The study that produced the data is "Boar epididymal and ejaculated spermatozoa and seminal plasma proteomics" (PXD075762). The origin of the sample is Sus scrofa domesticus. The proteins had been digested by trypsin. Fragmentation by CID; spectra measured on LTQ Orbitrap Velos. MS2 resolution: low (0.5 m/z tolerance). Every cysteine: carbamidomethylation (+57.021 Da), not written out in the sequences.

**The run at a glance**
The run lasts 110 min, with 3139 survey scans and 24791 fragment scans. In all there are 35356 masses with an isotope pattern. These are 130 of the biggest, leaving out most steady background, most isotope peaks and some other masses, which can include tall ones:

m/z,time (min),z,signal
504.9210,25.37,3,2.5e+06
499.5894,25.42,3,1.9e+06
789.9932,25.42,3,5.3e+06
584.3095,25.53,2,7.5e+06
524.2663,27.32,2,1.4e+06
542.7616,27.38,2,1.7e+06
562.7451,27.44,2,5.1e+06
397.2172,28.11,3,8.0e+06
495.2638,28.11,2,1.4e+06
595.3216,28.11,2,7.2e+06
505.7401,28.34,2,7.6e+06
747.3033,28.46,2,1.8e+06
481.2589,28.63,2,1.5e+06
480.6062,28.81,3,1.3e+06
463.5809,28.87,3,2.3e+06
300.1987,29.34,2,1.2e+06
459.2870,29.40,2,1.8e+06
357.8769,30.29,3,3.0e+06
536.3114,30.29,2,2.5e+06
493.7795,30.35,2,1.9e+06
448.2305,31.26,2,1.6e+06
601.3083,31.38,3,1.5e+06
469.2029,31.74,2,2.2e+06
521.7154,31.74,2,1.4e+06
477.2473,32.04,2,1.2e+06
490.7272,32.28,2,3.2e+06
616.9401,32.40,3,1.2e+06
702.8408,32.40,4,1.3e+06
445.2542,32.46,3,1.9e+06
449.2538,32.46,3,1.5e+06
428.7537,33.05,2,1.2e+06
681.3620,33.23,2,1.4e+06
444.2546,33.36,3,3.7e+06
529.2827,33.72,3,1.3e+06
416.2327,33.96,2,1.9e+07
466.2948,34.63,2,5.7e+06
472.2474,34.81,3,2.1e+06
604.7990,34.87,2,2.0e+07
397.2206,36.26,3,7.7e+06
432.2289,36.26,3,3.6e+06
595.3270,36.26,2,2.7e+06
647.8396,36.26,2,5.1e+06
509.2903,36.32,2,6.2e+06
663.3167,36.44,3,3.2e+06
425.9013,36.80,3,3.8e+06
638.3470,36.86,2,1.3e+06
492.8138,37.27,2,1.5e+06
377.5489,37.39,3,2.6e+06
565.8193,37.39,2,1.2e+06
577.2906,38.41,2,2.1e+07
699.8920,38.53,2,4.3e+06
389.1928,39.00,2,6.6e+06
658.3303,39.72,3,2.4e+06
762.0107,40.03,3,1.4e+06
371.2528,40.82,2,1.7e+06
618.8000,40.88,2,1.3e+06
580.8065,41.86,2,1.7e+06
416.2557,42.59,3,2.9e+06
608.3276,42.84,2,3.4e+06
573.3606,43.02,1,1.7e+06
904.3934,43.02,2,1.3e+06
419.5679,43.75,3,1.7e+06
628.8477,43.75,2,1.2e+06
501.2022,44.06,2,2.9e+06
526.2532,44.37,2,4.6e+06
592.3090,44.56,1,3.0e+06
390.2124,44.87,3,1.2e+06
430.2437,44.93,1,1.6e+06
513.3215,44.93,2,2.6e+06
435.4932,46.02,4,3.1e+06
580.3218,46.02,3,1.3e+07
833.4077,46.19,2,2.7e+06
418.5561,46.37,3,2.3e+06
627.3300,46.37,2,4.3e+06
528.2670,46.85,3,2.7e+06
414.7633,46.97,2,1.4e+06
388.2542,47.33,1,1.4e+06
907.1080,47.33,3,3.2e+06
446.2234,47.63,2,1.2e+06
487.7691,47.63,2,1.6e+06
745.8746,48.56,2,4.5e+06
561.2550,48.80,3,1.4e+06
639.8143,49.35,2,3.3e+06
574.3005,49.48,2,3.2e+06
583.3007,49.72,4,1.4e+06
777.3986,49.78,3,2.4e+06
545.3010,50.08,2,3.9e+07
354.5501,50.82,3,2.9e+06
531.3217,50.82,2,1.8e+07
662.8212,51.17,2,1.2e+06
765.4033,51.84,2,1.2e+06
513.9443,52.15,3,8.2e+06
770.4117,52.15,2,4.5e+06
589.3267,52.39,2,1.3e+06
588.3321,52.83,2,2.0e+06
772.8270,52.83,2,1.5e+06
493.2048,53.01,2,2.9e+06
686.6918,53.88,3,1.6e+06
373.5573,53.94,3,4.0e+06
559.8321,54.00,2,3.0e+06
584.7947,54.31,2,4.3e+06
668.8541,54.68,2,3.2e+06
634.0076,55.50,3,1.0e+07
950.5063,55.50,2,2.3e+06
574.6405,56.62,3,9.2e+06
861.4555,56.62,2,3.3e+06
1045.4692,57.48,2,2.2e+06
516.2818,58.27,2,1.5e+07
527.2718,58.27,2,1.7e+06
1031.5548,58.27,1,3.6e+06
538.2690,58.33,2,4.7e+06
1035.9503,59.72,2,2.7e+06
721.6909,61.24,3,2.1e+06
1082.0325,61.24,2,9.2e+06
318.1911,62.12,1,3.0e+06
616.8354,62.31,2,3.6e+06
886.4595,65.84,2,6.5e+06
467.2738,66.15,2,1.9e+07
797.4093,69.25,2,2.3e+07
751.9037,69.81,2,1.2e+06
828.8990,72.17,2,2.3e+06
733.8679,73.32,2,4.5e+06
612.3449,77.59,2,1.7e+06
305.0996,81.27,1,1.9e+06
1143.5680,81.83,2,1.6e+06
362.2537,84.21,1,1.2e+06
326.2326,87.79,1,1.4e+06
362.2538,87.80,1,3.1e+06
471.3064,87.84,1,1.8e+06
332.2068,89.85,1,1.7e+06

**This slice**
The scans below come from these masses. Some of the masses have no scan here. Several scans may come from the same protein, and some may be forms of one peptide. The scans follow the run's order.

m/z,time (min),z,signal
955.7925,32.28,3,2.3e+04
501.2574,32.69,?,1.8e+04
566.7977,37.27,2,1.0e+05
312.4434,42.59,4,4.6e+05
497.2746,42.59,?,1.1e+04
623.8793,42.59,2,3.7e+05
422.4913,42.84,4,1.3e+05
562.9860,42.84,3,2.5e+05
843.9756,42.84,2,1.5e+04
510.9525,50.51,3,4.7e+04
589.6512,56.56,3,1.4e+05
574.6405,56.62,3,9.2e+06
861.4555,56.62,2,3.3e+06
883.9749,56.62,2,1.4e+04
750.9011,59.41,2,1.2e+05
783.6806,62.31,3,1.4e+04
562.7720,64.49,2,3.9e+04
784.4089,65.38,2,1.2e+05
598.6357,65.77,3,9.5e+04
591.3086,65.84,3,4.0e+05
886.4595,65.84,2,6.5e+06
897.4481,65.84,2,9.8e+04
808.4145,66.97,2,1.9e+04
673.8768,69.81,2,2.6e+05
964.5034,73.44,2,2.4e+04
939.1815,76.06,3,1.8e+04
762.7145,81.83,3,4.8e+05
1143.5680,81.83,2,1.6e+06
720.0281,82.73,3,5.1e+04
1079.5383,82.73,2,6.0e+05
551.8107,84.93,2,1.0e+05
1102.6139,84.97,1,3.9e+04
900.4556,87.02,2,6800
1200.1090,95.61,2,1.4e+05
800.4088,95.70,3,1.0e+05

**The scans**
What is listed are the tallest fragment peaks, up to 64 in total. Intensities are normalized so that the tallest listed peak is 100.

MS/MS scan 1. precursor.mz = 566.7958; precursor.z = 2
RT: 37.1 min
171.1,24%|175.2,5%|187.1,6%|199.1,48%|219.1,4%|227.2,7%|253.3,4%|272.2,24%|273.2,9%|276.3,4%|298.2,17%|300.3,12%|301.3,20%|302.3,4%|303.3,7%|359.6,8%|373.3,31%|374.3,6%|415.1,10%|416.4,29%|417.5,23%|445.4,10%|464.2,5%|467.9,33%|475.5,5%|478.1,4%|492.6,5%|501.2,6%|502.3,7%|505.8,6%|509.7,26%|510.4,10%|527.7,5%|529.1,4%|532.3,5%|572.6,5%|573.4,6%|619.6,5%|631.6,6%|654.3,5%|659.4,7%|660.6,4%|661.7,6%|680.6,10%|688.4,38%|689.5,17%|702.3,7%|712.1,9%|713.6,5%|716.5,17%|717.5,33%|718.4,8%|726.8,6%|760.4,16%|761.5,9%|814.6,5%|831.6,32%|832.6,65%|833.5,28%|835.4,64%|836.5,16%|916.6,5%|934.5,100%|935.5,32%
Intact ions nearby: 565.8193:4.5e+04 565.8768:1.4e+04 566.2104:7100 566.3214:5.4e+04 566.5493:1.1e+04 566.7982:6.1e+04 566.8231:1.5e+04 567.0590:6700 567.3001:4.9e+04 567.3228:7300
Sequences that fit: {"VVVFEGEPEK": 0.99}
Fragment annotation:
m/z 276.3: y_2
m/z 373.3: y_3
m/z 502.3: y_4
m/z 688.4: y_6
m/z 835.4: y_7
m/z 934.5: y_8
m/z 467.9: y_8++
m/z 199.1: b_2
m/z 298.2: b_3
m/z 445.4: b_4
m/z 760.4: b_7
m/z 171.1: a_2
m/z 374.3: y_3 iso1
m/z 689.5: y_6 iso1
m/z 761.5: b_7 iso1
m/z 836.5: y_7 iso1
m/z 935.5: y_8 iso1

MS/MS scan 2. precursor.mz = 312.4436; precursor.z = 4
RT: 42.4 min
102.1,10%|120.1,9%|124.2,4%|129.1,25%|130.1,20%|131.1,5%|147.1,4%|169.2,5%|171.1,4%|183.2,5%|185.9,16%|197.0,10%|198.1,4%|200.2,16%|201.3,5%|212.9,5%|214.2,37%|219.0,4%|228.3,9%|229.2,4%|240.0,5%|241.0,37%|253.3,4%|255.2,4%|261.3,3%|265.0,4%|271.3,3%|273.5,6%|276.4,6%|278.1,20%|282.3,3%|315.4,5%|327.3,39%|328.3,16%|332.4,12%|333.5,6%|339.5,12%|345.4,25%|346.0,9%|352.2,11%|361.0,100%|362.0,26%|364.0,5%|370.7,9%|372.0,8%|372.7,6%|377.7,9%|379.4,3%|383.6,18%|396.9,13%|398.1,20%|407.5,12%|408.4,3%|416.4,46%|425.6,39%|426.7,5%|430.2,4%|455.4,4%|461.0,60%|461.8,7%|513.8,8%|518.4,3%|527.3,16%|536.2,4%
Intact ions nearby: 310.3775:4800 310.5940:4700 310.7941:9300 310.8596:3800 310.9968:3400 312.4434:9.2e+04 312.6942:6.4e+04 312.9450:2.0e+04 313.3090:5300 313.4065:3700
Sequences that fit: unassigned

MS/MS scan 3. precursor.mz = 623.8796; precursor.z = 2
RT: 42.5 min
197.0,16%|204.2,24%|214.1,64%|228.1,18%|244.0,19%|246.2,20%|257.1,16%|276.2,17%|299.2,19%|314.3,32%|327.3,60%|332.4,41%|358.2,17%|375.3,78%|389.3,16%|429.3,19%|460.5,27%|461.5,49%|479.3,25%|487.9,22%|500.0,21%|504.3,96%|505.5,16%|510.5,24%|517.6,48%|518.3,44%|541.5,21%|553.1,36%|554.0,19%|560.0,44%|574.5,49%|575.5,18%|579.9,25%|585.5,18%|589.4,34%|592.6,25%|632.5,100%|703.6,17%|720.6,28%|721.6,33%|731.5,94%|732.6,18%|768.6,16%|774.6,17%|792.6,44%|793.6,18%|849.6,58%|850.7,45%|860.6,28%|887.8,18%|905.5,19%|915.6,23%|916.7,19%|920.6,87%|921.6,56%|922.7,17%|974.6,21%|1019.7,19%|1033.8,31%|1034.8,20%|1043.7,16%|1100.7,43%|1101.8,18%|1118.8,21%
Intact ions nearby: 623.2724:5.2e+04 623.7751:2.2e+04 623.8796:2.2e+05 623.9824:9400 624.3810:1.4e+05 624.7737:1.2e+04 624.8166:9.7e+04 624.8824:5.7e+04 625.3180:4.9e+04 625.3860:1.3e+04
Sequences that fit: {"KVNLAELFKGK": 0.50, "VNLAELFKGKK": 0.45}
The fragments do not clearly separate these candidates.
Fragment annotation (best match):
m/z 204.2: y_2
m/z 332.4: y_3
m/z 479.3: y_4
m/z 592.6: y_5
m/z 721.6: y_6
m/z 792.6: y_7
m/z 905.5: y_8
m/z 1019.7: y_9
m/z 510.5: y_9++
m/z 1118.8: y_10
m/z 560.0: y_10++
m/z 228.1: b_2
m/z 768.6: b_7
m/z 915.6: b_8
m/z 1043.7: b_9
m/z 1100.7: b_10
m/z 461.5: y_4-H2O
m/z 703.6: y_6-H2O
m/z 774.6: y_7-H2O
m/z 314.3: a_3
m/z 793.6: y_7 iso1
m/z 1101.8: b_10 iso1

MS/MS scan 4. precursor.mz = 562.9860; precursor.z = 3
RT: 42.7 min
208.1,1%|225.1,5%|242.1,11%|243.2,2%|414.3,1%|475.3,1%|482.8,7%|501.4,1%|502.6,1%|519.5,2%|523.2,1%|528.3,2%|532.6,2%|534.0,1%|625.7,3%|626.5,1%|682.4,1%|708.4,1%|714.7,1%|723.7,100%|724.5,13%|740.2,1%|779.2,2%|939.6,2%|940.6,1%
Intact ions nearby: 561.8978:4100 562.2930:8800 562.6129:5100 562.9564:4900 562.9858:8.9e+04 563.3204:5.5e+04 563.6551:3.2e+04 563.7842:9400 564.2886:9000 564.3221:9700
Sequences that fit: {"IQPVWIGLHDPQKR": 0.90}
Fragment annotation:
m/z 625.7: y_10++
m/z 723.7: y_12++
m/z 482.8: y_12+++
m/z 242.1: b_2
m/z 225.1: b_2-NH3

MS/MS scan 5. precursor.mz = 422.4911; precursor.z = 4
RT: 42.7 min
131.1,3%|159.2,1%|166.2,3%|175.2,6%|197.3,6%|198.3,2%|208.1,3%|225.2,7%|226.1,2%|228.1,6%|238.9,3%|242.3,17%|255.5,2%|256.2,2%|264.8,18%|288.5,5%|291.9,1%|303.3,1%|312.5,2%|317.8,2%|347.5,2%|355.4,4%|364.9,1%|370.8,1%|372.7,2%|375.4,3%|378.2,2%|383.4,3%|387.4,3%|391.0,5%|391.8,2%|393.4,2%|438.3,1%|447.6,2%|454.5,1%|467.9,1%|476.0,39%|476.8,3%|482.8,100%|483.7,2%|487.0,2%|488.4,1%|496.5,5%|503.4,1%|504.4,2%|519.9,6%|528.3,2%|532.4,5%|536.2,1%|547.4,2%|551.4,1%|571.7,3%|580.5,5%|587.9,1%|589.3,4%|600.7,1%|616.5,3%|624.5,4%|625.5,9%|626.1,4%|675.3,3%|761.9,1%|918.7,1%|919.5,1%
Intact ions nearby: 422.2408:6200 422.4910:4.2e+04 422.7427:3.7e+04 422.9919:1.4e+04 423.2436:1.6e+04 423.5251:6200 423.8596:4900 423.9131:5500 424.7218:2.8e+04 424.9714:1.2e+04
Sequences that fit: {"IQPVWIGLHDPQKR": 0.99}
Fragment annotation:
m/z 175.2: y_1
m/z 264.8: y_4++
m/z 447.6: y_7++
m/z 476.0: y_8++
m/z 532.4: y_9++
m/z 482.8: y_12+++
m/z 242.3: b_2
m/z 624.5: b_5
m/z 580.5: b_10++
m/z 225.2: b_2-NH3
m/z 625.5: y_10++ or y_5-H2O

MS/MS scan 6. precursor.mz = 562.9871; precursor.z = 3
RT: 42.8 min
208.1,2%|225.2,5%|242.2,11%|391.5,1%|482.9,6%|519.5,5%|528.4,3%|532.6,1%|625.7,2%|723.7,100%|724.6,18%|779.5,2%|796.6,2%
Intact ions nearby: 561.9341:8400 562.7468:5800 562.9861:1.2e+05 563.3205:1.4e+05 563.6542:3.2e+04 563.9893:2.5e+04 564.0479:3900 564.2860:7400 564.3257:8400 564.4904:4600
The same precursor as scan 4 and at about the same time. Shared peaks include that scan's b_2, y_12++ and y_12+++.
Sequences that fit: {"IQPVWIGLHDPQKR": 0.90}
Fragment annotation:
m/z 528.4: y_4
m/z 723.7: y_12++
m/z 482.9: y_12+++
m/z 242.2: b_2
m/z 519.5: y_13-H2O+++
m/z 225.2: b_2-NH3

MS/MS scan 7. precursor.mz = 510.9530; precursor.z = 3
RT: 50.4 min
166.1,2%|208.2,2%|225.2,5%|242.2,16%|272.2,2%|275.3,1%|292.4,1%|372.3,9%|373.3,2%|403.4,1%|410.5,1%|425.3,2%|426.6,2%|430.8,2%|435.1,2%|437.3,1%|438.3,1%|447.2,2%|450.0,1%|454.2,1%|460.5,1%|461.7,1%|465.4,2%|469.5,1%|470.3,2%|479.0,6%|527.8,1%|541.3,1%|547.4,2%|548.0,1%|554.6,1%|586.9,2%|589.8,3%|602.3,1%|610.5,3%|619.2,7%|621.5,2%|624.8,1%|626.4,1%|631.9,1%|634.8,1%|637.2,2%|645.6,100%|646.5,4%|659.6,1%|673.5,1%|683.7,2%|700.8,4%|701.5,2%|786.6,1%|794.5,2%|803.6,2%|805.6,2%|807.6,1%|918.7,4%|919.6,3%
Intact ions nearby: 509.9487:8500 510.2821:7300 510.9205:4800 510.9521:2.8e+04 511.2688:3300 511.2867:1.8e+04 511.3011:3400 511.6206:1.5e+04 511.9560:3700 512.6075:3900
Compared with scan 4, this peptide measures about 156.10 Da lighter. Shared peaks include that scan's b_2. Shifted by that mass, divided by the ion's charge: that scan's y_10++ to 547.4 (y_9++ here), y_12++ to 645.6 (y_11++ here), y_12+++ to 430.8 (y_11+++ here).
Sequences that fit: {"IQPVWIGLHDPQK": 0.99}
Fragment annotation:
m/z 372.3: y_3
m/z 547.4: y_9++
m/z 645.6: y_11++
m/z 430.8: y_11+++
m/z 242.2: b_2
m/z 225.2: b_2-NH3
m/z 373.3: y_3 iso1

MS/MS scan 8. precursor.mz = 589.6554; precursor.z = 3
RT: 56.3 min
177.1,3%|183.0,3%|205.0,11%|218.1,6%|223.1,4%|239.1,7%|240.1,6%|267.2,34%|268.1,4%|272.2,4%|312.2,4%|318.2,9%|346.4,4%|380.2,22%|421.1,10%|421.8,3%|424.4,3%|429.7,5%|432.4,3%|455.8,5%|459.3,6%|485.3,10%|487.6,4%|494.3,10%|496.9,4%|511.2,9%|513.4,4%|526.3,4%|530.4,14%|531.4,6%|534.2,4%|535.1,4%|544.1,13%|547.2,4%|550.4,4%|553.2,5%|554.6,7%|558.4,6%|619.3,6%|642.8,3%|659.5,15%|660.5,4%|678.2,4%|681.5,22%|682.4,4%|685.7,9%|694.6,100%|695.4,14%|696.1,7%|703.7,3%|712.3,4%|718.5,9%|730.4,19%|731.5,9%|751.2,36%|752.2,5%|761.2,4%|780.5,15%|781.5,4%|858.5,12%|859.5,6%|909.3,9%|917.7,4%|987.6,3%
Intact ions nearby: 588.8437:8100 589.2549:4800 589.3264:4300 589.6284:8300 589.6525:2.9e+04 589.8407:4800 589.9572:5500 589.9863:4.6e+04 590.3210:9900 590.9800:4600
Sequences that fit: {"[Formyl]-THLPGFVEQAEALKAK": 0.85}
Fragment annotation:
m/z 218.1: y_2
m/z 530.4: y_5
m/z 659.5: y_6
m/z 730.4: y_7
m/z 858.5: y_8
m/z 429.7: y_8++
m/z 987.6: y_9
m/z 494.3: y_9++
m/z 544.1: y_10++
m/z 694.6: y_13++
m/z 751.2: y_14++
m/z 267.2: b_2
m/z 380.2: b_3
m/z 534.2: b_5
m/z 681.5: b_6
m/z 780.5: b_7
m/z 619.3: b_11++
m/z 513.4: y_5-NH3
m/z 485.3: y_9-H2O++
m/z 531.4: y_5 iso1
m/z 660.5: y_6 iso1
m/z 682.4: b_6 iso1
m/z 731.5: y_7 iso1
m/z 781.5: b_7 iso1
m/z 859.5: y_8 iso1

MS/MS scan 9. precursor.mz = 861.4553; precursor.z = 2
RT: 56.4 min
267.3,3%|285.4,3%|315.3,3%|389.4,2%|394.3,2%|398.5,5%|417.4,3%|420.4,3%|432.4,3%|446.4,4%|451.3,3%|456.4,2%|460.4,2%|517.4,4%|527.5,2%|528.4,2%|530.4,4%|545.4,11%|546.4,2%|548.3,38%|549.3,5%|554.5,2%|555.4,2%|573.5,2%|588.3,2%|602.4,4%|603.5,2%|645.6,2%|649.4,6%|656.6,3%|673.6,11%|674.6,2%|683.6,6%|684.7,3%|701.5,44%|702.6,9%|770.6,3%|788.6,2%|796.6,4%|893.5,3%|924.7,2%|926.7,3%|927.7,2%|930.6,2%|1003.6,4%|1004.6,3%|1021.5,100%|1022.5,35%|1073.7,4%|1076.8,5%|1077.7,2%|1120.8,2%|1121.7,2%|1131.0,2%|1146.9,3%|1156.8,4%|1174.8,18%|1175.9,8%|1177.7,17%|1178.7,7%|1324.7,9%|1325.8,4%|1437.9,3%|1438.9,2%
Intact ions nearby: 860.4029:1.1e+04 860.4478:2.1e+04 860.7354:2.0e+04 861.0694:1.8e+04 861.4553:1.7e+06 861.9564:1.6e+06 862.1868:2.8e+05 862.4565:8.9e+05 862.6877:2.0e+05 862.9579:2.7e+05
Sequences that fit: {"KGVLFGVPGAFTPGCSK": 0.99}
Fragment annotation:
m/z 394.3: y_3
m/z 451.3: y_4
m/z 548.3: y_5
m/z 649.4: y_6
m/z 796.6: y_7
m/z 924.7: y_9
m/z 1021.5: y_10
m/z 1177.7: y_12
m/z 1324.7: y_13
m/z 1437.9: y_14
m/z 285.4: b_3
m/z 398.5: b_4
m/z 545.4: b_5
m/z 602.4: b_6
m/z 701.5: b_7
m/z 926.7: b_10
m/z 1073.7: b_11
m/z 1174.8: b_12
m/z 530.4: y_5-H2O
m/z 1003.6: y_10-H2O
m/z 267.3: b_3-H2O
m/z 527.5: b_5-H2O
m/z 683.6: b_7-H2O
m/z 1156.8: b_12-H2O
m/z 517.4: a_5
m/z 673.6: a_7
m/z 770.6: a_8
m/z 546.4: b_5 iso1
m/z 549.3: y_5 iso1
m/z 603.5: b_6 iso1
m/z 684.7: b_7-H2O iso1
m/z 702.6: b_7 iso1
m/z 927.7: b_10 iso1
m/z 1022.5: y_10 iso1
m/z 1175.9: b_12 iso1
m/z 1178.7: y_12 iso1
m/z 1325.8: y_13 iso1
m/z 1438.9: y_14 iso1

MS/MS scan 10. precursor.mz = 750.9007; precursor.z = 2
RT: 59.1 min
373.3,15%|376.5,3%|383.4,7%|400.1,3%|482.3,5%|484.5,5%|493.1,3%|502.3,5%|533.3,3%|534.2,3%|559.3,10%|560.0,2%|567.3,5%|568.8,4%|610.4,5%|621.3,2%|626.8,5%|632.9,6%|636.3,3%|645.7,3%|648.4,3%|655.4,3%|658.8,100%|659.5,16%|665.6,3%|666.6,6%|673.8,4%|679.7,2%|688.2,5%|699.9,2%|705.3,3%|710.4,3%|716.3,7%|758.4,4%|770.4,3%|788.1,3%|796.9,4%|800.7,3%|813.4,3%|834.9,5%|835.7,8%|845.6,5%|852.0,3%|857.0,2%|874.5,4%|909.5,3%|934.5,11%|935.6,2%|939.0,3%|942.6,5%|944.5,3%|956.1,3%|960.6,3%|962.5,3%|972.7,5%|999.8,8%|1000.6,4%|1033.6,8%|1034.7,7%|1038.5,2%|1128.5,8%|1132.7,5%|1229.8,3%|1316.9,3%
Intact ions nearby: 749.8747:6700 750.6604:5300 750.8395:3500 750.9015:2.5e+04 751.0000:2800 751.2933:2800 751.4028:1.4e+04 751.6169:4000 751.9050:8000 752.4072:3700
Against scan 1, the neutral mass is about 368.21 Da heavier. Shared peaks include scan 1's y_3, y_4 and y_8. Shifted by that mass: that scan's b_3 to 666.6 (b_7 here), b_4 to 813.4 (b_8 here), b_7 to 1128.5 (b_11 here).
Sequences that fit: {"AIPSVVVFEGEPEK": 0.99}
Fragment annotation:
m/z 373.3: y_3
m/z 502.3: y_4
m/z 559.3: y_5
m/z 934.5: y_8
m/z 1033.6: y_9
m/z 1132.7: y_10
m/z 1316.9: y_12
m/z 658.8: y_12++
m/z 666.6: b_7
m/z 813.4: b_8
m/z 942.6: b_9
m/z 999.8: b_10
m/z 1128.5: b_11
m/z 648.4: b_7-H2O
m/z 935.6: y_8 iso1
m/z 1000.6: b_10 iso1
m/z 1034.7: y_9 iso1

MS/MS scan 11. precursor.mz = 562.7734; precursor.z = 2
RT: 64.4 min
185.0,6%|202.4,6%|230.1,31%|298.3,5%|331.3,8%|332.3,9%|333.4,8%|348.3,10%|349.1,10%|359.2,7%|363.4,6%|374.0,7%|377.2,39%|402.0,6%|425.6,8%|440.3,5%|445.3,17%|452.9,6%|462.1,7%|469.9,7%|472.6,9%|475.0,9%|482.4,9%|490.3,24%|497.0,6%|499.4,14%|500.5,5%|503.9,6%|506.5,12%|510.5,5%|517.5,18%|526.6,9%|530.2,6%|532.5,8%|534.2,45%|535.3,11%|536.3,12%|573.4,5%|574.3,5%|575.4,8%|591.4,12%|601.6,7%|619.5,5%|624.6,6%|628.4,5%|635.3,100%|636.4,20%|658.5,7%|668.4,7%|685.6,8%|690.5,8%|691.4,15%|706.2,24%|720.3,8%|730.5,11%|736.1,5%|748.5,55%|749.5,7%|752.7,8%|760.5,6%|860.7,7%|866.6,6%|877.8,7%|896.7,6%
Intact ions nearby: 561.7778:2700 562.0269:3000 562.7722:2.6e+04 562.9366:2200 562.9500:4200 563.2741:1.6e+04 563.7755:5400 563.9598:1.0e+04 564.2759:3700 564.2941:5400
Sequences that fit: {"NN[Deamidated]FLTWNSK": 0.60, "N[Deamidated]NFLTWNSK": 0.40}
The site of the modification is ambiguous.
Fragment annotation (best match):
m/z 348.3: y_3
m/z 534.2: y_4
m/z 635.3: y_5
m/z 748.5: y_6
m/z 230.1: b_2
m/z 377.2: b_3
m/z 490.3: b_4
m/z 591.4: b_5
m/z 331.3: y_3-NH3
m/z 359.2: b_3-H2O
m/z 573.4: b_5-H2O
m/z 760.5: b_6-NH3
m/z 349.1: a_3
m/z 535.3: y_4 iso1
m/z 636.4: y_5 iso1

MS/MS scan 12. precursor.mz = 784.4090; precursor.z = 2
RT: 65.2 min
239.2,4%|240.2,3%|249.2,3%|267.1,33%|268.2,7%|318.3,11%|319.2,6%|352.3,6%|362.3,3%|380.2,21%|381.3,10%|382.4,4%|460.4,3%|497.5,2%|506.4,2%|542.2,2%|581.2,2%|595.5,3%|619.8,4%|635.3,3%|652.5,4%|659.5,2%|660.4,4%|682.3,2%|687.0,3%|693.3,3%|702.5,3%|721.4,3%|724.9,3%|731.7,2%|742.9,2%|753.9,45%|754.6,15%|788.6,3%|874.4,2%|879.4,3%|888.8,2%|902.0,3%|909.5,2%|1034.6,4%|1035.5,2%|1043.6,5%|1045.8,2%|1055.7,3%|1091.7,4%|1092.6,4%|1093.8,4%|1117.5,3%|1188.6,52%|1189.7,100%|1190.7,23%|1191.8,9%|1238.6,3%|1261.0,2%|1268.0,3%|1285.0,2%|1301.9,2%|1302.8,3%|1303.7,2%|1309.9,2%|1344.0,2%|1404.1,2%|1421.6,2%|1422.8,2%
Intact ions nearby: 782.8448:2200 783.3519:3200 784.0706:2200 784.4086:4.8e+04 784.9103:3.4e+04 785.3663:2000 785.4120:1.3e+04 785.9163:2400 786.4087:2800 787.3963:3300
Compared with scan 8, the neutral mass is about 199.14 Da lighter. Recurring here: scan 8's b_2 and b_3. Moved by the same mass: scan 8's y_6 to 460.4 (y_4 here), y_8 to 659.5 (y_6 here).
Sequences that fit: {"[Formyl]-THLPGFVEQAEALK": 0.80}
Fragment annotation:
m/z 460.4: y_4
m/z 659.5: y_6
m/z 1034.6: y_9
m/z 1188.6: y_11
m/z 1301.9: y_12
m/z 267.1: b_2
m/z 380.2: b_3
m/z 909.5: b_8
m/z 249.2: b_2-H2O
m/z 362.3: b_3-H2O
m/z 239.2: a_2
m/z 352.3: a_3
m/z 1035.5: y_9 iso1

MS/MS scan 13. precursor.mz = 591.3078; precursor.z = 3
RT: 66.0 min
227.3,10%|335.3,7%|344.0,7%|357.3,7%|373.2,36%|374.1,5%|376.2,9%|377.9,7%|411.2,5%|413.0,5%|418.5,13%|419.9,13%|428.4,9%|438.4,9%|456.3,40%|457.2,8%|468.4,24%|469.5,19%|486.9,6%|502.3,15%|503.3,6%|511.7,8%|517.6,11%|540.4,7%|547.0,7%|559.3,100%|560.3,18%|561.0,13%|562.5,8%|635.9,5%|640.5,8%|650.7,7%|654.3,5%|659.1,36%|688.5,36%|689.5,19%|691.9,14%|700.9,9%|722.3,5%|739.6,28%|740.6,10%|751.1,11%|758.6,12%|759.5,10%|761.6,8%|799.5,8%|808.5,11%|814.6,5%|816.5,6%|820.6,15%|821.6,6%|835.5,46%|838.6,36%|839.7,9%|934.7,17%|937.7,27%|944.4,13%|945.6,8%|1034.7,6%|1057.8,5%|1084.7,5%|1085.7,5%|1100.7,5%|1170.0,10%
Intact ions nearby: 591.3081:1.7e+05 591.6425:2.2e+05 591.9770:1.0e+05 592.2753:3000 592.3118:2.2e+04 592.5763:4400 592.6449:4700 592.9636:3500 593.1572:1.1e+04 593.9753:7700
Relative to scan 10, this peptide measures about 271.11 Da heavier. Shared peaks include scan 10's y_3, y_4, y_5, y_8 and y_12++. Shifted by that mass: scan 10's b_7 to 937.7 (b_10 here), b_8 to 1084.7 (b_11 here).
Sequences that fit: {"VGDAIPSVVVFEGEPEK": 0.99}
Fragment annotation:
m/z 373.2: y_3
m/z 502.3: y_4
m/z 559.3: y_5
m/z 688.5: y_6
m/z 835.5: y_7
m/z 418.5: y_7++
m/z 934.7: y_8
m/z 517.6: y_9++
m/z 659.1: y_12++
m/z 751.1: y_14++
m/z 808.5: y_15++
m/z 456.3: b_5
m/z 640.5: b_7
m/z 739.6: b_8
m/z 838.6: b_9
m/z 419.9: b_9++
m/z 937.7: b_10
m/z 1084.7: b_11
m/z 635.9: b_13++
m/z 438.4: b_5-H2O
m/z 820.6: b_9-H2O
m/z 428.4: a_5
m/z 374.1: y_3 iso1
m/z 457.2: b_5 iso1
m/z 503.3: y_4 iso1
m/z 560.3: y_5 iso1
m/z 689.5: y_6 iso1
m/z 740.6: b_8 iso1
m/z 821.6: b_9-H2O iso1
m/z 839.7: b_9 iso1

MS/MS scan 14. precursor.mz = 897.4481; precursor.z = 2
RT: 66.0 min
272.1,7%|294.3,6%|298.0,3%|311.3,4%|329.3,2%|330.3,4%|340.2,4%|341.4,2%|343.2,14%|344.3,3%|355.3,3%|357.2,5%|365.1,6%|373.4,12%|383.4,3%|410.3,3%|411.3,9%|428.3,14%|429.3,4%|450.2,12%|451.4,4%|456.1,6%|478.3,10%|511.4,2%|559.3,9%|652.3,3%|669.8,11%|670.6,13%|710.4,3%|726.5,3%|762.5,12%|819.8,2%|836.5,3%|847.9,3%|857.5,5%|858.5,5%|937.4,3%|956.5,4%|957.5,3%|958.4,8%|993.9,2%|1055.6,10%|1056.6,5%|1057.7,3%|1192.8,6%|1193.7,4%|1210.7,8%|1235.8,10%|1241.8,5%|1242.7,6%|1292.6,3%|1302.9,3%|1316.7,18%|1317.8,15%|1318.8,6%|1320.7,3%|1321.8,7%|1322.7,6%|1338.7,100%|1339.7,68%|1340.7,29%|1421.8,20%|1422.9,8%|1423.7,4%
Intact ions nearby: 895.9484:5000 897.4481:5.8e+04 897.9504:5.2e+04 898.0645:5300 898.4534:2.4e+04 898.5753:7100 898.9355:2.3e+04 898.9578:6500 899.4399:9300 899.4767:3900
Compared with scan 13, this peptide measures about 21.98 Da heavier. Shared peaks include scan 13's y_3 and y_5. Shifted by that mass, divided by the ion's charge: scan 13's y_6 to 710.4, y_7 to 857.5, y_8 to 956.5, y_12++ to 669.8.
Sequences that fit: {"VGDAIPSVVVFEGEPEK + a sodium ion in place of a proton (+21.982 Da) (site open)": 0.90}
Fragment annotation:
m/z 373.4: y_3
m/z 559.3: y_5
m/z 710.4: y_6
m/z 857.5: y_7
m/z 956.5: y_8
m/z 1055.6: y_9
m/z 1241.8: y_11
m/z 1338.7: y_12
m/z 669.8: y_12++
m/z 726.5: y_13++
m/z 847.9: y_16++
m/z 272.1: b_3
m/z 343.2: b_4
m/z 1235.8: b_12
m/z 1292.6: b_13
m/z 1421.8: b_14
m/z 355.3: y_3-H2O
m/z 1320.7: y_12-H2O
m/z 428.3: a_5
m/z 957.5: y_8 iso1
m/z 1056.6: y_9 iso1
m/z 1339.7: y_12 iso1
m/z 1422.9: b_14 iso1

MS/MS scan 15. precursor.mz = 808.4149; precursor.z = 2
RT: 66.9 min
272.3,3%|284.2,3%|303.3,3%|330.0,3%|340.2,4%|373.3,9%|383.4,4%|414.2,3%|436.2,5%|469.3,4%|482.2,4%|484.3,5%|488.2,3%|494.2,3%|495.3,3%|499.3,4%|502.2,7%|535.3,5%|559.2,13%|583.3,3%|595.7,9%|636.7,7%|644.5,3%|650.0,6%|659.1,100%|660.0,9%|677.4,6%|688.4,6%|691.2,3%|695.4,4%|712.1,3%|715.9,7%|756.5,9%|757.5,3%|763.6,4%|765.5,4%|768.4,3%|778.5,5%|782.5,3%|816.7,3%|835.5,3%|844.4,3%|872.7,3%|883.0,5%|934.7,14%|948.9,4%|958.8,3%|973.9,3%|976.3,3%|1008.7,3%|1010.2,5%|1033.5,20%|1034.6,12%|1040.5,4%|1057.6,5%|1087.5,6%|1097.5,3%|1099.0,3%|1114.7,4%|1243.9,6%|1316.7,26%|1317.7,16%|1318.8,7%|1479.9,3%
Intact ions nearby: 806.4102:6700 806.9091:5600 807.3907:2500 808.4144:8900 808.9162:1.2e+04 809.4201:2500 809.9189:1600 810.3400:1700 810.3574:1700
Against scan 10, the neutral mass is about 115.03 Da heavier. The peaks in common include scan 10's y_3, y_4, y_5, y_8, y_9, y_12 and y_12++. Moved by the same mass: scan 10's b_9 to 1057.6 (b_10 here).
Sequences that fit: {"DAIPSVVVFEGEPEK": 0.99}
Fragment annotation:
m/z 373.3: y_3
m/z 502.2: y_4
m/z 559.2: y_5
m/z 688.4: y_6
m/z 835.5: y_7
m/z 934.7: y_8
m/z 1033.5: y_9
m/z 1316.7: y_12
m/z 659.1: y_12++
m/z 583.3: b_6
m/z 1057.6: b_10
m/z 763.6: b_8-H2O
m/z 272.3: a_3
m/z 1034.6: y_9 iso1
m/z 1317.7: y_12 iso1

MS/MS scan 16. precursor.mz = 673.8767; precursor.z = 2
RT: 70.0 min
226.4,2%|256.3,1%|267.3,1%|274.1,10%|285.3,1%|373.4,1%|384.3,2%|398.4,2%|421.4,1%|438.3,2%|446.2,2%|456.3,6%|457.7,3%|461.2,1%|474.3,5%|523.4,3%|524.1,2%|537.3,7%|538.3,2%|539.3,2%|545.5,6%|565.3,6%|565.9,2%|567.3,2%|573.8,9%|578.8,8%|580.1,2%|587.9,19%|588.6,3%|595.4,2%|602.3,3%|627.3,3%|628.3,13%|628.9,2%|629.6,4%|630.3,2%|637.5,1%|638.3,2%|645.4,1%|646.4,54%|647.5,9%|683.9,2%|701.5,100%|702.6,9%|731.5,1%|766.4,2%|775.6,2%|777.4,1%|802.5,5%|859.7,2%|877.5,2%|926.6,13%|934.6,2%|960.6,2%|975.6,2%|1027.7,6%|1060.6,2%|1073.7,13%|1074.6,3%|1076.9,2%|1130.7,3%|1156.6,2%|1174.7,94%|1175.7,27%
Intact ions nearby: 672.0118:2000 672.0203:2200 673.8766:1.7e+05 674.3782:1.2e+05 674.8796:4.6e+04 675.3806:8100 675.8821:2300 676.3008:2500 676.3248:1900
Relative to scan 9, this peptide measures about 375.16 Da lighter. Recurring here: scan 9's b_5, b_6, b_7, b_10, b_11 and b_12. Moved by the same mass: that scan's y_6 to 274.1 (y_3 here), y_10 to 646.4 (y_7 here), y_12 to 802.5 (y_9 here).
Sequences that fit: {"KGVLFGVPGAFTPG": 0.99}
Fragment annotation:
m/z 274.1: y_3
m/z 646.4: y_7
m/z 802.5: y_9
m/z 545.5: b_5
m/z 602.3: b_6
m/z 701.5: b_7
m/z 926.6: b_10
m/z 1073.7: b_11
m/z 1174.7: b_12
m/z 587.9: b_12++
m/z 474.3: y_5-H2O
m/z 578.8: b_12-H2O++
m/z 647.5: y_7 iso1
m/z 702.6: b_7 iso1
m/z 1074.6: b_11 iso1
m/z 1175.7: b_12 iso1

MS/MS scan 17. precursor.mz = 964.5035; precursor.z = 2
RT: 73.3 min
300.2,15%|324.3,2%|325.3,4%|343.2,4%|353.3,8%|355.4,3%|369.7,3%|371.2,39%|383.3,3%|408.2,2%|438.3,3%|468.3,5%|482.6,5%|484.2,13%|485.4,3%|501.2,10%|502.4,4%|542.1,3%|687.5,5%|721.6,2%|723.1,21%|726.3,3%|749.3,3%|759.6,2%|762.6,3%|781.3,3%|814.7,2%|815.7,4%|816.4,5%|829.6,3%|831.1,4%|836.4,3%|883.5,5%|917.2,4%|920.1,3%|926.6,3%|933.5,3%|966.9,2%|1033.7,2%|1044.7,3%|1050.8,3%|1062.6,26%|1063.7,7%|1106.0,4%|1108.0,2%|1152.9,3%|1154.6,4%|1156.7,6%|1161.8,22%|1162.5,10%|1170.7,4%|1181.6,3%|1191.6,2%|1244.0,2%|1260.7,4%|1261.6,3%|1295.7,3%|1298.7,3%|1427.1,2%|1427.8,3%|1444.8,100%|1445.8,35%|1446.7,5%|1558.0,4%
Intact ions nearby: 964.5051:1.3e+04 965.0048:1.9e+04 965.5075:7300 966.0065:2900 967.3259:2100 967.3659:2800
Sequences that fit: {"[Formyl]-VGDAIPSVVVFEGEPEKK": 0.90}
Fragment annotation:
m/z 501.2: y_4
m/z 687.5: y_6
m/z 816.4: y_7
m/z 1062.6: y_9
m/z 1161.8: y_10
m/z 1260.7: y_11
m/z 1444.8: y_13
m/z 723.1: y_13++
m/z 1558.0: y_14
m/z 300.2: b_3
m/z 371.2: b_4
m/z 484.2: b_5
m/z 1298.7: b_13
m/z 1044.7: y_9-H2O
m/z 353.3: b_4-H2O
m/z 749.3: b_8-H2O
m/z 343.2: a_4
m/z 485.4: b_5 iso1
m/z 502.4: y_4 iso1
m/z 1063.7: y_9 iso1
m/z 1261.6: y_11 iso1
m/z 1445.8: y_13 iso1

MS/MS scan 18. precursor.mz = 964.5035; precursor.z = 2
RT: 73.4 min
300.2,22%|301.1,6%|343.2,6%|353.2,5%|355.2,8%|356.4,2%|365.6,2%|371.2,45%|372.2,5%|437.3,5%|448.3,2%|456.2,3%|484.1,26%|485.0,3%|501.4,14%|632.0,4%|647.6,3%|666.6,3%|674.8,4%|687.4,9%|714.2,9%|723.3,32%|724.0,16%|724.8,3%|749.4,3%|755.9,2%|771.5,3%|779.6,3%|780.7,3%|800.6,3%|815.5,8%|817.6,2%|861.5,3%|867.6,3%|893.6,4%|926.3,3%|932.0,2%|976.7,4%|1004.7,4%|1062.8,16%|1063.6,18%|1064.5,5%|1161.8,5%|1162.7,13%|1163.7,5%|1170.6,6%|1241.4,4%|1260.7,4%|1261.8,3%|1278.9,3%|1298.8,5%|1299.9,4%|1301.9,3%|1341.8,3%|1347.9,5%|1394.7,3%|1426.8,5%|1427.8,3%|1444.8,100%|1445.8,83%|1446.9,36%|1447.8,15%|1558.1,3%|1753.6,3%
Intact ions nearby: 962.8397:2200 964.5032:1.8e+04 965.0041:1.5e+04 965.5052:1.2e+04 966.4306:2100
Same precursor as scan 17 and at about the same time. Shared peaks include that scan's y_4, y_6, y_9, y_10, y_11, y_13, y_13++ and y_14.
Sequences that fit: {"[Formyl]-VGDAIPSVVVFEGEPEKK": 0.90}
Fragment annotation:
m/z 501.4: y_4
m/z 687.4: y_6
m/z 1062.8: y_9
m/z 1161.8: y_10
m/z 1260.7: y_11
m/z 1347.9: y_12
m/z 1444.8: y_13
m/z 723.3: y_13++
m/z 1558.1: y_14
m/z 779.6: y_14++
m/z 300.2: b_3
m/z 371.2: b_4
m/z 484.1: b_5
m/z 1298.8: b_13
m/z 1426.8: y_13-H2O
m/z 714.2: y_13-H2O++
m/z 353.2: b_4-H2O
m/z 749.4: b_8-H2O
m/z 343.2: a_4
m/z 456.2: a_5
m/z 372.2: b_4 iso1
m/z 485.0: b_5 iso1
m/z 1261.8: y_11 iso1
m/z 1299.9: b_13 iso1
m/z 1445.8: y_13 iso1

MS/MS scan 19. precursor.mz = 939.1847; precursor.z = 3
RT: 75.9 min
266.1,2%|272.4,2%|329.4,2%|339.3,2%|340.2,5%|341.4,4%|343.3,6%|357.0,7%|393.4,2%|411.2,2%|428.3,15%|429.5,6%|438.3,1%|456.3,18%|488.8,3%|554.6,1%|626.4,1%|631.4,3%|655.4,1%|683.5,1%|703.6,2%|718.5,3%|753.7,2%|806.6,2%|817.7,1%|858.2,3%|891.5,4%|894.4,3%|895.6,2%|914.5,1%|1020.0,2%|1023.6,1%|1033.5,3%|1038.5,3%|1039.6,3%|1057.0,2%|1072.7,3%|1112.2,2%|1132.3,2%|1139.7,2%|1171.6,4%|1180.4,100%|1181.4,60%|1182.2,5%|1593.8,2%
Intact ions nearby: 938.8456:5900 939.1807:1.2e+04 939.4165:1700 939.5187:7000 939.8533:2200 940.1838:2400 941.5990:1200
Sequences that fit: {"VGDAIPSVVVFEGEPEKKVNLAELFK at M+1": 0.60}
Fragment annotation:
m/z 1038.5: y_18++
m/z 1180.4: y_21++
m/z 272.4: b_3
m/z 343.3: b_4
m/z 456.3: b_5
m/z 428.3: a_5

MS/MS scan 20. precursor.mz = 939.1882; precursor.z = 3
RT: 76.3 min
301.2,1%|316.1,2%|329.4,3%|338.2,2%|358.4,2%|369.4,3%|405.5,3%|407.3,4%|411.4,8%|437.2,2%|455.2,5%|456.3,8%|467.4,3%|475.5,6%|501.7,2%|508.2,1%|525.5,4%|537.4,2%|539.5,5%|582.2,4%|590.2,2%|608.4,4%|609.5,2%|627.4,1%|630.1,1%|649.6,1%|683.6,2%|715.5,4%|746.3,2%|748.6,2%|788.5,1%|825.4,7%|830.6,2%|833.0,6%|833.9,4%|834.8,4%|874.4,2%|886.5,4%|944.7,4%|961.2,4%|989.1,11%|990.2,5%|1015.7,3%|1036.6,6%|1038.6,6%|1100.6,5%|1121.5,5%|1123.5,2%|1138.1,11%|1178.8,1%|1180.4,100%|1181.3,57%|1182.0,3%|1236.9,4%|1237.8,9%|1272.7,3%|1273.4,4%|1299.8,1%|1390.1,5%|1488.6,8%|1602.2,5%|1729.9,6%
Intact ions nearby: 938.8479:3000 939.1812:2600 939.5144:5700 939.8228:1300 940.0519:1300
Sequences that fit: {"VGDAIPSVVVFEGEPEKKVNLAELFK at M+1": 0.80}
Fragment annotation:
m/z 407.3: y_3
m/z 467.4: y_8++
m/z 989.1: y_17++
m/z 1038.6: y_18++
m/z 1180.4: y_21++
m/z 1236.9: y_22++
m/z 456.3: b_5

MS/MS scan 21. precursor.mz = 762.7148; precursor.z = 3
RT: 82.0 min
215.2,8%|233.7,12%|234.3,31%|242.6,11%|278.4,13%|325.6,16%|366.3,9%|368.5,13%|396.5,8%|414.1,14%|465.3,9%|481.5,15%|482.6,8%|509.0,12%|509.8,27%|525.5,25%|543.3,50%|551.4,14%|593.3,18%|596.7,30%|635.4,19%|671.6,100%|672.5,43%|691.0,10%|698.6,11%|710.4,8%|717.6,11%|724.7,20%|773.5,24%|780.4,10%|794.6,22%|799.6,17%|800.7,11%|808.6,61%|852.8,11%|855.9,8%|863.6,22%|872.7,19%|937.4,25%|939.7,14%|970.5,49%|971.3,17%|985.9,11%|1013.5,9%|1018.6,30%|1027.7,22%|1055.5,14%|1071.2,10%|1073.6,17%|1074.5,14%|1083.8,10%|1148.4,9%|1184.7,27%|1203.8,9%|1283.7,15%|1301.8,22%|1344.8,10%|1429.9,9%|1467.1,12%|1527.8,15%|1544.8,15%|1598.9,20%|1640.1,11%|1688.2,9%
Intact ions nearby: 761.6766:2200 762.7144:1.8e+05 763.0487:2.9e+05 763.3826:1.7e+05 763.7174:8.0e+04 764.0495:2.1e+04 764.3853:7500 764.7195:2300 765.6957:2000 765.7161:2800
Sequences that fit: {"SLNVEPDGTGLTCSLAPNIISQ": 0.90}
Fragment annotation:
m/z 234.3: y_2
m/z 671.6: y_6
m/z 1203.8: y_11
m/z 543.3: b_5
m/z 970.5: b_10
m/z 1083.8: b_11
m/z 1184.7: b_12
m/z 1344.8: b_13
m/z 1544.8: b_15
m/z 808.6: b_16++
m/z 525.5: b_5-H2O
m/z 794.6: b_8-H2O
m/z 1527.8: b_15-NH3
m/z 1598.9: b_16-NH3
m/z 799.6: b_16-H2O++
m/z 672.5: y_6 iso1

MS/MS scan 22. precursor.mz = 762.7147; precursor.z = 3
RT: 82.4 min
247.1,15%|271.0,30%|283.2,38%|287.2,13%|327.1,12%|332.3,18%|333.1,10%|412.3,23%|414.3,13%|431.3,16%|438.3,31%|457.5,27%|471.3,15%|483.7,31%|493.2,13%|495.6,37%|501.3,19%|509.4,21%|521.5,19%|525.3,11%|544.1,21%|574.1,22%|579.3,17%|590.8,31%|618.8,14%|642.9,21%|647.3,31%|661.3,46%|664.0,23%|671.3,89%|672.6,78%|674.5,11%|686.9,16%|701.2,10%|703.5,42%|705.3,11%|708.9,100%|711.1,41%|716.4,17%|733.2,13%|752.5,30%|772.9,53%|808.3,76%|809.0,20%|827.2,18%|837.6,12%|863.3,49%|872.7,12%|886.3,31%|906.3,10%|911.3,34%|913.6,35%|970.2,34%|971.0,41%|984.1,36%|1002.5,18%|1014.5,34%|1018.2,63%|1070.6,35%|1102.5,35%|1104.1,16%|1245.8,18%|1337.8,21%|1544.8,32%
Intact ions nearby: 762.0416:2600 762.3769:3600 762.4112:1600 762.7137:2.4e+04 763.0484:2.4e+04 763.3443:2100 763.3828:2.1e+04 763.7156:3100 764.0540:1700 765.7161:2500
Same precursor as scan 21 and at about the same time. Recurring here: that scan's b_15, b_16++ and y_6.
Sequences that fit: {"SLNVEPDGTGLTCSLAPNIISQ": 0.90}
Fragment annotation:
m/z 574.1: y_5
m/z 671.3: y_6
m/z 1102.5: y_10
m/z 414.3: b_4
m/z 672.6: b_13++
m/z 716.4: b_14++
m/z 1544.8: b_15
m/z 772.9: b_15++
m/z 808.3: b_16++
m/z 1070.6: b_21++
m/z 525.3: b_5-H2O
m/z 664.0: b_13-H2O++
m/z 1018.2: b_20-H2O++
m/z 287.2: a_3
m/z 970.2: b_10 or b_19++

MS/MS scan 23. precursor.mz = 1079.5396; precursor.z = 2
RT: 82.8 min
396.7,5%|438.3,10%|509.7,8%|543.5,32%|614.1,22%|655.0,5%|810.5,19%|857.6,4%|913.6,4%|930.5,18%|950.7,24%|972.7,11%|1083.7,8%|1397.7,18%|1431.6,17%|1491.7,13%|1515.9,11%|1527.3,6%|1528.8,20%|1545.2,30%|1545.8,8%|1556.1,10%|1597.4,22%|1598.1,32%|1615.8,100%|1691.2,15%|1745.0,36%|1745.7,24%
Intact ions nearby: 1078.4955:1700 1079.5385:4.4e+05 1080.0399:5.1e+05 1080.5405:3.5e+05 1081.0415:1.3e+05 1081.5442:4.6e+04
Sequences that fit: {"SLNVEPDGTGLTCSLAPNIIS": 0.90}
Fragment annotation:
m/z 1745.0: y_17
m/z 913.6: b_9
m/z 1083.7: b_11
m/z 1431.6: b_14
m/z 543.5: y_5 or b_5
m/z 1598.1: b_16-H2O or y_16-H2O
m/z 1615.8: y_16 or b_16

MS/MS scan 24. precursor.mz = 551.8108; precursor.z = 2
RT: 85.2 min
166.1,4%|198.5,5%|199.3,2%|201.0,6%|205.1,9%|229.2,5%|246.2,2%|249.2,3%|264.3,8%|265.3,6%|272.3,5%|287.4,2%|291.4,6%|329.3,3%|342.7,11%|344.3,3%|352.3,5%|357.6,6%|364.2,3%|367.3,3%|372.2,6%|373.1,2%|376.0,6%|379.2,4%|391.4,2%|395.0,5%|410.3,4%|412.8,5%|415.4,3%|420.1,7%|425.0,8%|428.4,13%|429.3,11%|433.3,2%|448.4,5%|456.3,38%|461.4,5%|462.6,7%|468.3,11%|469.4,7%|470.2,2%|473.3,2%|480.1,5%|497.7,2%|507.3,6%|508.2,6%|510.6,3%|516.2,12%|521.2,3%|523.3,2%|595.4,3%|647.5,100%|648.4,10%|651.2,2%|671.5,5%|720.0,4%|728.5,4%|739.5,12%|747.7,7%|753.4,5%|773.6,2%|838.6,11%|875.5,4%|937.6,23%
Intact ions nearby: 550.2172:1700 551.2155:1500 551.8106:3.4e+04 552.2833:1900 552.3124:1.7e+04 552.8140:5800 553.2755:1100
Relative to scan 13, this peptide measures about 669.29 Da lighter. Shared peaks include scan 13's b_5, b_8, b_9 and b_10. Moved by the same mass: that scan's y_7 to 166.1 (y_1 here).
Sequences that fit: {"VGDAIPSVVVF": 0.99}
Fragment annotation:
m/z 166.1: y_1
m/z 364.2: y_3
m/z 647.5: y_6
m/z 272.3: b_3
m/z 456.3: b_5
m/z 739.5: b_8
m/z 838.6: b_9
m/z 937.6: b_10
m/z 428.4: a_5
m/z 648.4: y_6 iso1

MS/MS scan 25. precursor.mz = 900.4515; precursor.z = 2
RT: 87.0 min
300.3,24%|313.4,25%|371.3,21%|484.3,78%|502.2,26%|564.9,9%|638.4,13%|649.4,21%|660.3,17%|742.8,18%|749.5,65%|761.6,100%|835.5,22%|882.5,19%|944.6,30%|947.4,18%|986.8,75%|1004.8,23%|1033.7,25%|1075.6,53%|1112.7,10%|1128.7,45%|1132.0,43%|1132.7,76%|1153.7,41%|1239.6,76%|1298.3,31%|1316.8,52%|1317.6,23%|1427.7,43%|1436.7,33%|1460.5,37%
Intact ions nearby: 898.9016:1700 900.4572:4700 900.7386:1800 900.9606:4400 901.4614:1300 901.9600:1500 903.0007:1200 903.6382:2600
Relative to scan 13, this peptide measures about 27.99 Da heavier. Shared peaks include scan 13's y_4 and y_7. Moved by the same mass: that scan's b_5 to 484.3, b_11 to 1112.7.
Sequences that fit: {"[Formyl]-VGDAIPSVVVFEGEPEK": 0.90}
Fragment annotation:
m/z 502.2: y_4
m/z 835.5: y_7
m/z 1033.7: y_9
m/z 1132.7: y_10
m/z 1316.8: y_12
m/z 300.3: b_3
m/z 371.3: b_4
m/z 484.3: b_5
m/z 1112.7: b_11
m/z 1427.7: b_14
m/z 749.5: b_8-H2O

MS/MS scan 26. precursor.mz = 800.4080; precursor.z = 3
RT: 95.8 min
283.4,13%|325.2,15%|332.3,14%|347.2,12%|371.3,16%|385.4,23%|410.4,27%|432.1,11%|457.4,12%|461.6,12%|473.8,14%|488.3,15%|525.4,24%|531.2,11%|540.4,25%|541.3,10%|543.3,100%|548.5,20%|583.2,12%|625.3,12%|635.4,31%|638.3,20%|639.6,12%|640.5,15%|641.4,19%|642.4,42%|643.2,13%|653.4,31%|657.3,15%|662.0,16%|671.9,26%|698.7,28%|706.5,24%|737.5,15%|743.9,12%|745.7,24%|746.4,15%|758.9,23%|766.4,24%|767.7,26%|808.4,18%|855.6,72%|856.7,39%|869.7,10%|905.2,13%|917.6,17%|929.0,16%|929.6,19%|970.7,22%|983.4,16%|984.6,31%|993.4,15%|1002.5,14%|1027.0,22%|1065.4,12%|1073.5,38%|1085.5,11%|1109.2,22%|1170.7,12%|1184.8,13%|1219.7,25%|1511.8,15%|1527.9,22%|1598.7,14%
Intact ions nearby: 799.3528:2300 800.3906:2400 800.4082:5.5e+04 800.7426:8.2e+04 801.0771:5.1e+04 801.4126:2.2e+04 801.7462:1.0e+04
Relative to scan 21, this peptide measures about 113.08 Da heavier. Recurring here: that scan's b_5, b_12 and b_16++. Moved by the same mass: scan 21's y_2 to 347.2 (y_3 here).
Sequences that fit: {"SLNVEPDGTGLTCSLAPNIISQL": 0.90}
Fragment annotation:
m/z 347.2: y_3
m/z 855.6: y_8
m/z 543.3: b_5
m/z 640.5: b_6
m/z 1184.8: b_12
m/z 808.4: b_16++
m/z 1027.0: b_20++
m/z 766.4: y_7-H2O
m/z 525.4: b_5-H2O
m/z 737.5: b_7-H2O
m/z 905.2: b_18-H2O++
m/z 970.7: b_19++ or b_10
m/z 856.7: y_8 iso1

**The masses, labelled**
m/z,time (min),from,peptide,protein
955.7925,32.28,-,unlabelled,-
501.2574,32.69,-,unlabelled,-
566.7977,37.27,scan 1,VVVFEGEPEK,PRDX5
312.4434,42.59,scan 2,unlabelled,-
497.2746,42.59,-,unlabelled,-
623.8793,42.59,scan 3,KVNLAELFKGK (uncertain),"PRDX5, if the peptide is right"
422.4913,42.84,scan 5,IQPVWIGLHDPQKR,REG4
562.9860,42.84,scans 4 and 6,IQPVWIGLHDPQKR,REG4
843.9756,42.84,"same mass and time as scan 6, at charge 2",IQPVWIGLHDPQKR,REG4
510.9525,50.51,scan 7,IQPVWIGLHDPQK,REG4
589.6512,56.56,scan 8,[Formyl]-THLPGFVEQAEALKAK,PRDX5
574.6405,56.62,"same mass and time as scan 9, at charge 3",KGVLFGVPGAFTPGCSK,PRDX5
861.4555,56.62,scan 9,KGVLFGVPGAFTPGCSK,PRDX5
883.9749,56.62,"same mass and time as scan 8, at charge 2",[Formyl]-THLPGFVEQAEALKAK,PRDX5
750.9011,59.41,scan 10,AIPSVVVFEGEPEK,PRDX5
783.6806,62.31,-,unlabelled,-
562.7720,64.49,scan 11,NN[Deamidated]FLTWNSK (site uncertain),REG4
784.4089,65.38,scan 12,[Formyl]-THLPGFVEQAEALK (uncertain),"PRDX5, if the peptide is right"
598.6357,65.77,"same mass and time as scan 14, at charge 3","VGDAIPSVVVFEGEPEK plus a sodium ion in place of a proton (+21.982 Da), site not determined",PRDX5
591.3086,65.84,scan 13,VGDAIPSVVVFEGEPEK,PRDX5
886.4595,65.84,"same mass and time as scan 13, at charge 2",VGDAIPSVVVFEGEPEK,PRDX5
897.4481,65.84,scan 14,"VGDAIPSVVVFEGEPEK, carrying a sodium ion in place of a proton (+21.982 Da) at an undetermined site",PRDX5
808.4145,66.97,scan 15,DAIPSVVVFEGEPEK,PRDX5
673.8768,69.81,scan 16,KGVLFGVPGAFTPG,PRDX5
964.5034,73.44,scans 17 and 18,[Formyl]-VGDAIPSVVVFEGEPEKK,PRDX5
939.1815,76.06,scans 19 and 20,VGDAIPSVVVFEGEPEKKVNLAELFK at M+1 (uncertain),"PRDX5, if the peptide is right"
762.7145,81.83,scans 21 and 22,SLNVEPDGTGLTCSLAPNIISQ,PRDX5
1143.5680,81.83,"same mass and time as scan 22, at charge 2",SLNVEPDGTGLTCSLAPNIISQ,PRDX5
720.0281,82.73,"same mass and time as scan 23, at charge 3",SLNVEPDGTGLTCSLAPNIIS,PRDX5
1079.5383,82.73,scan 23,SLNVEPDGTGLTCSLAPNIIS,PRDX5
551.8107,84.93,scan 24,VGDAIPSVVVF,PRDX5
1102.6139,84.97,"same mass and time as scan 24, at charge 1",VGDAIPSVVVF,PRDX5
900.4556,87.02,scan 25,[Formyl]-VGDAIPSVVVFEGEPEK,PRDX5
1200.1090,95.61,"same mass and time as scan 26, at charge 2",SLNVEPDGTGLTCSLAPNIISQL,PRDX5
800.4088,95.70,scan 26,SLNVEPDGTGLTCSLAPNIISQL,PRDX5

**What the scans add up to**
- Scans 1, 8, 9, 10, 13, 14, 15, 16, 17, 18, 21, 22, 23, 24, 25 and 26: 12 peptides of Peroxiredoxin-5 (PRDX5, A0A8D1M4N8). These scans cover residues 6-23, 34-66 and 140-162 of its 162 residues. Scans 3, 12, 19 and 20 may belong here too.
- Scans 4, 5, 6, 7 and 11: 3 peptides of Rerating family member 4 (REG4, A0A8D1F7Q1). These scans cover residues 89-102 and 136-144 of its 158 residues.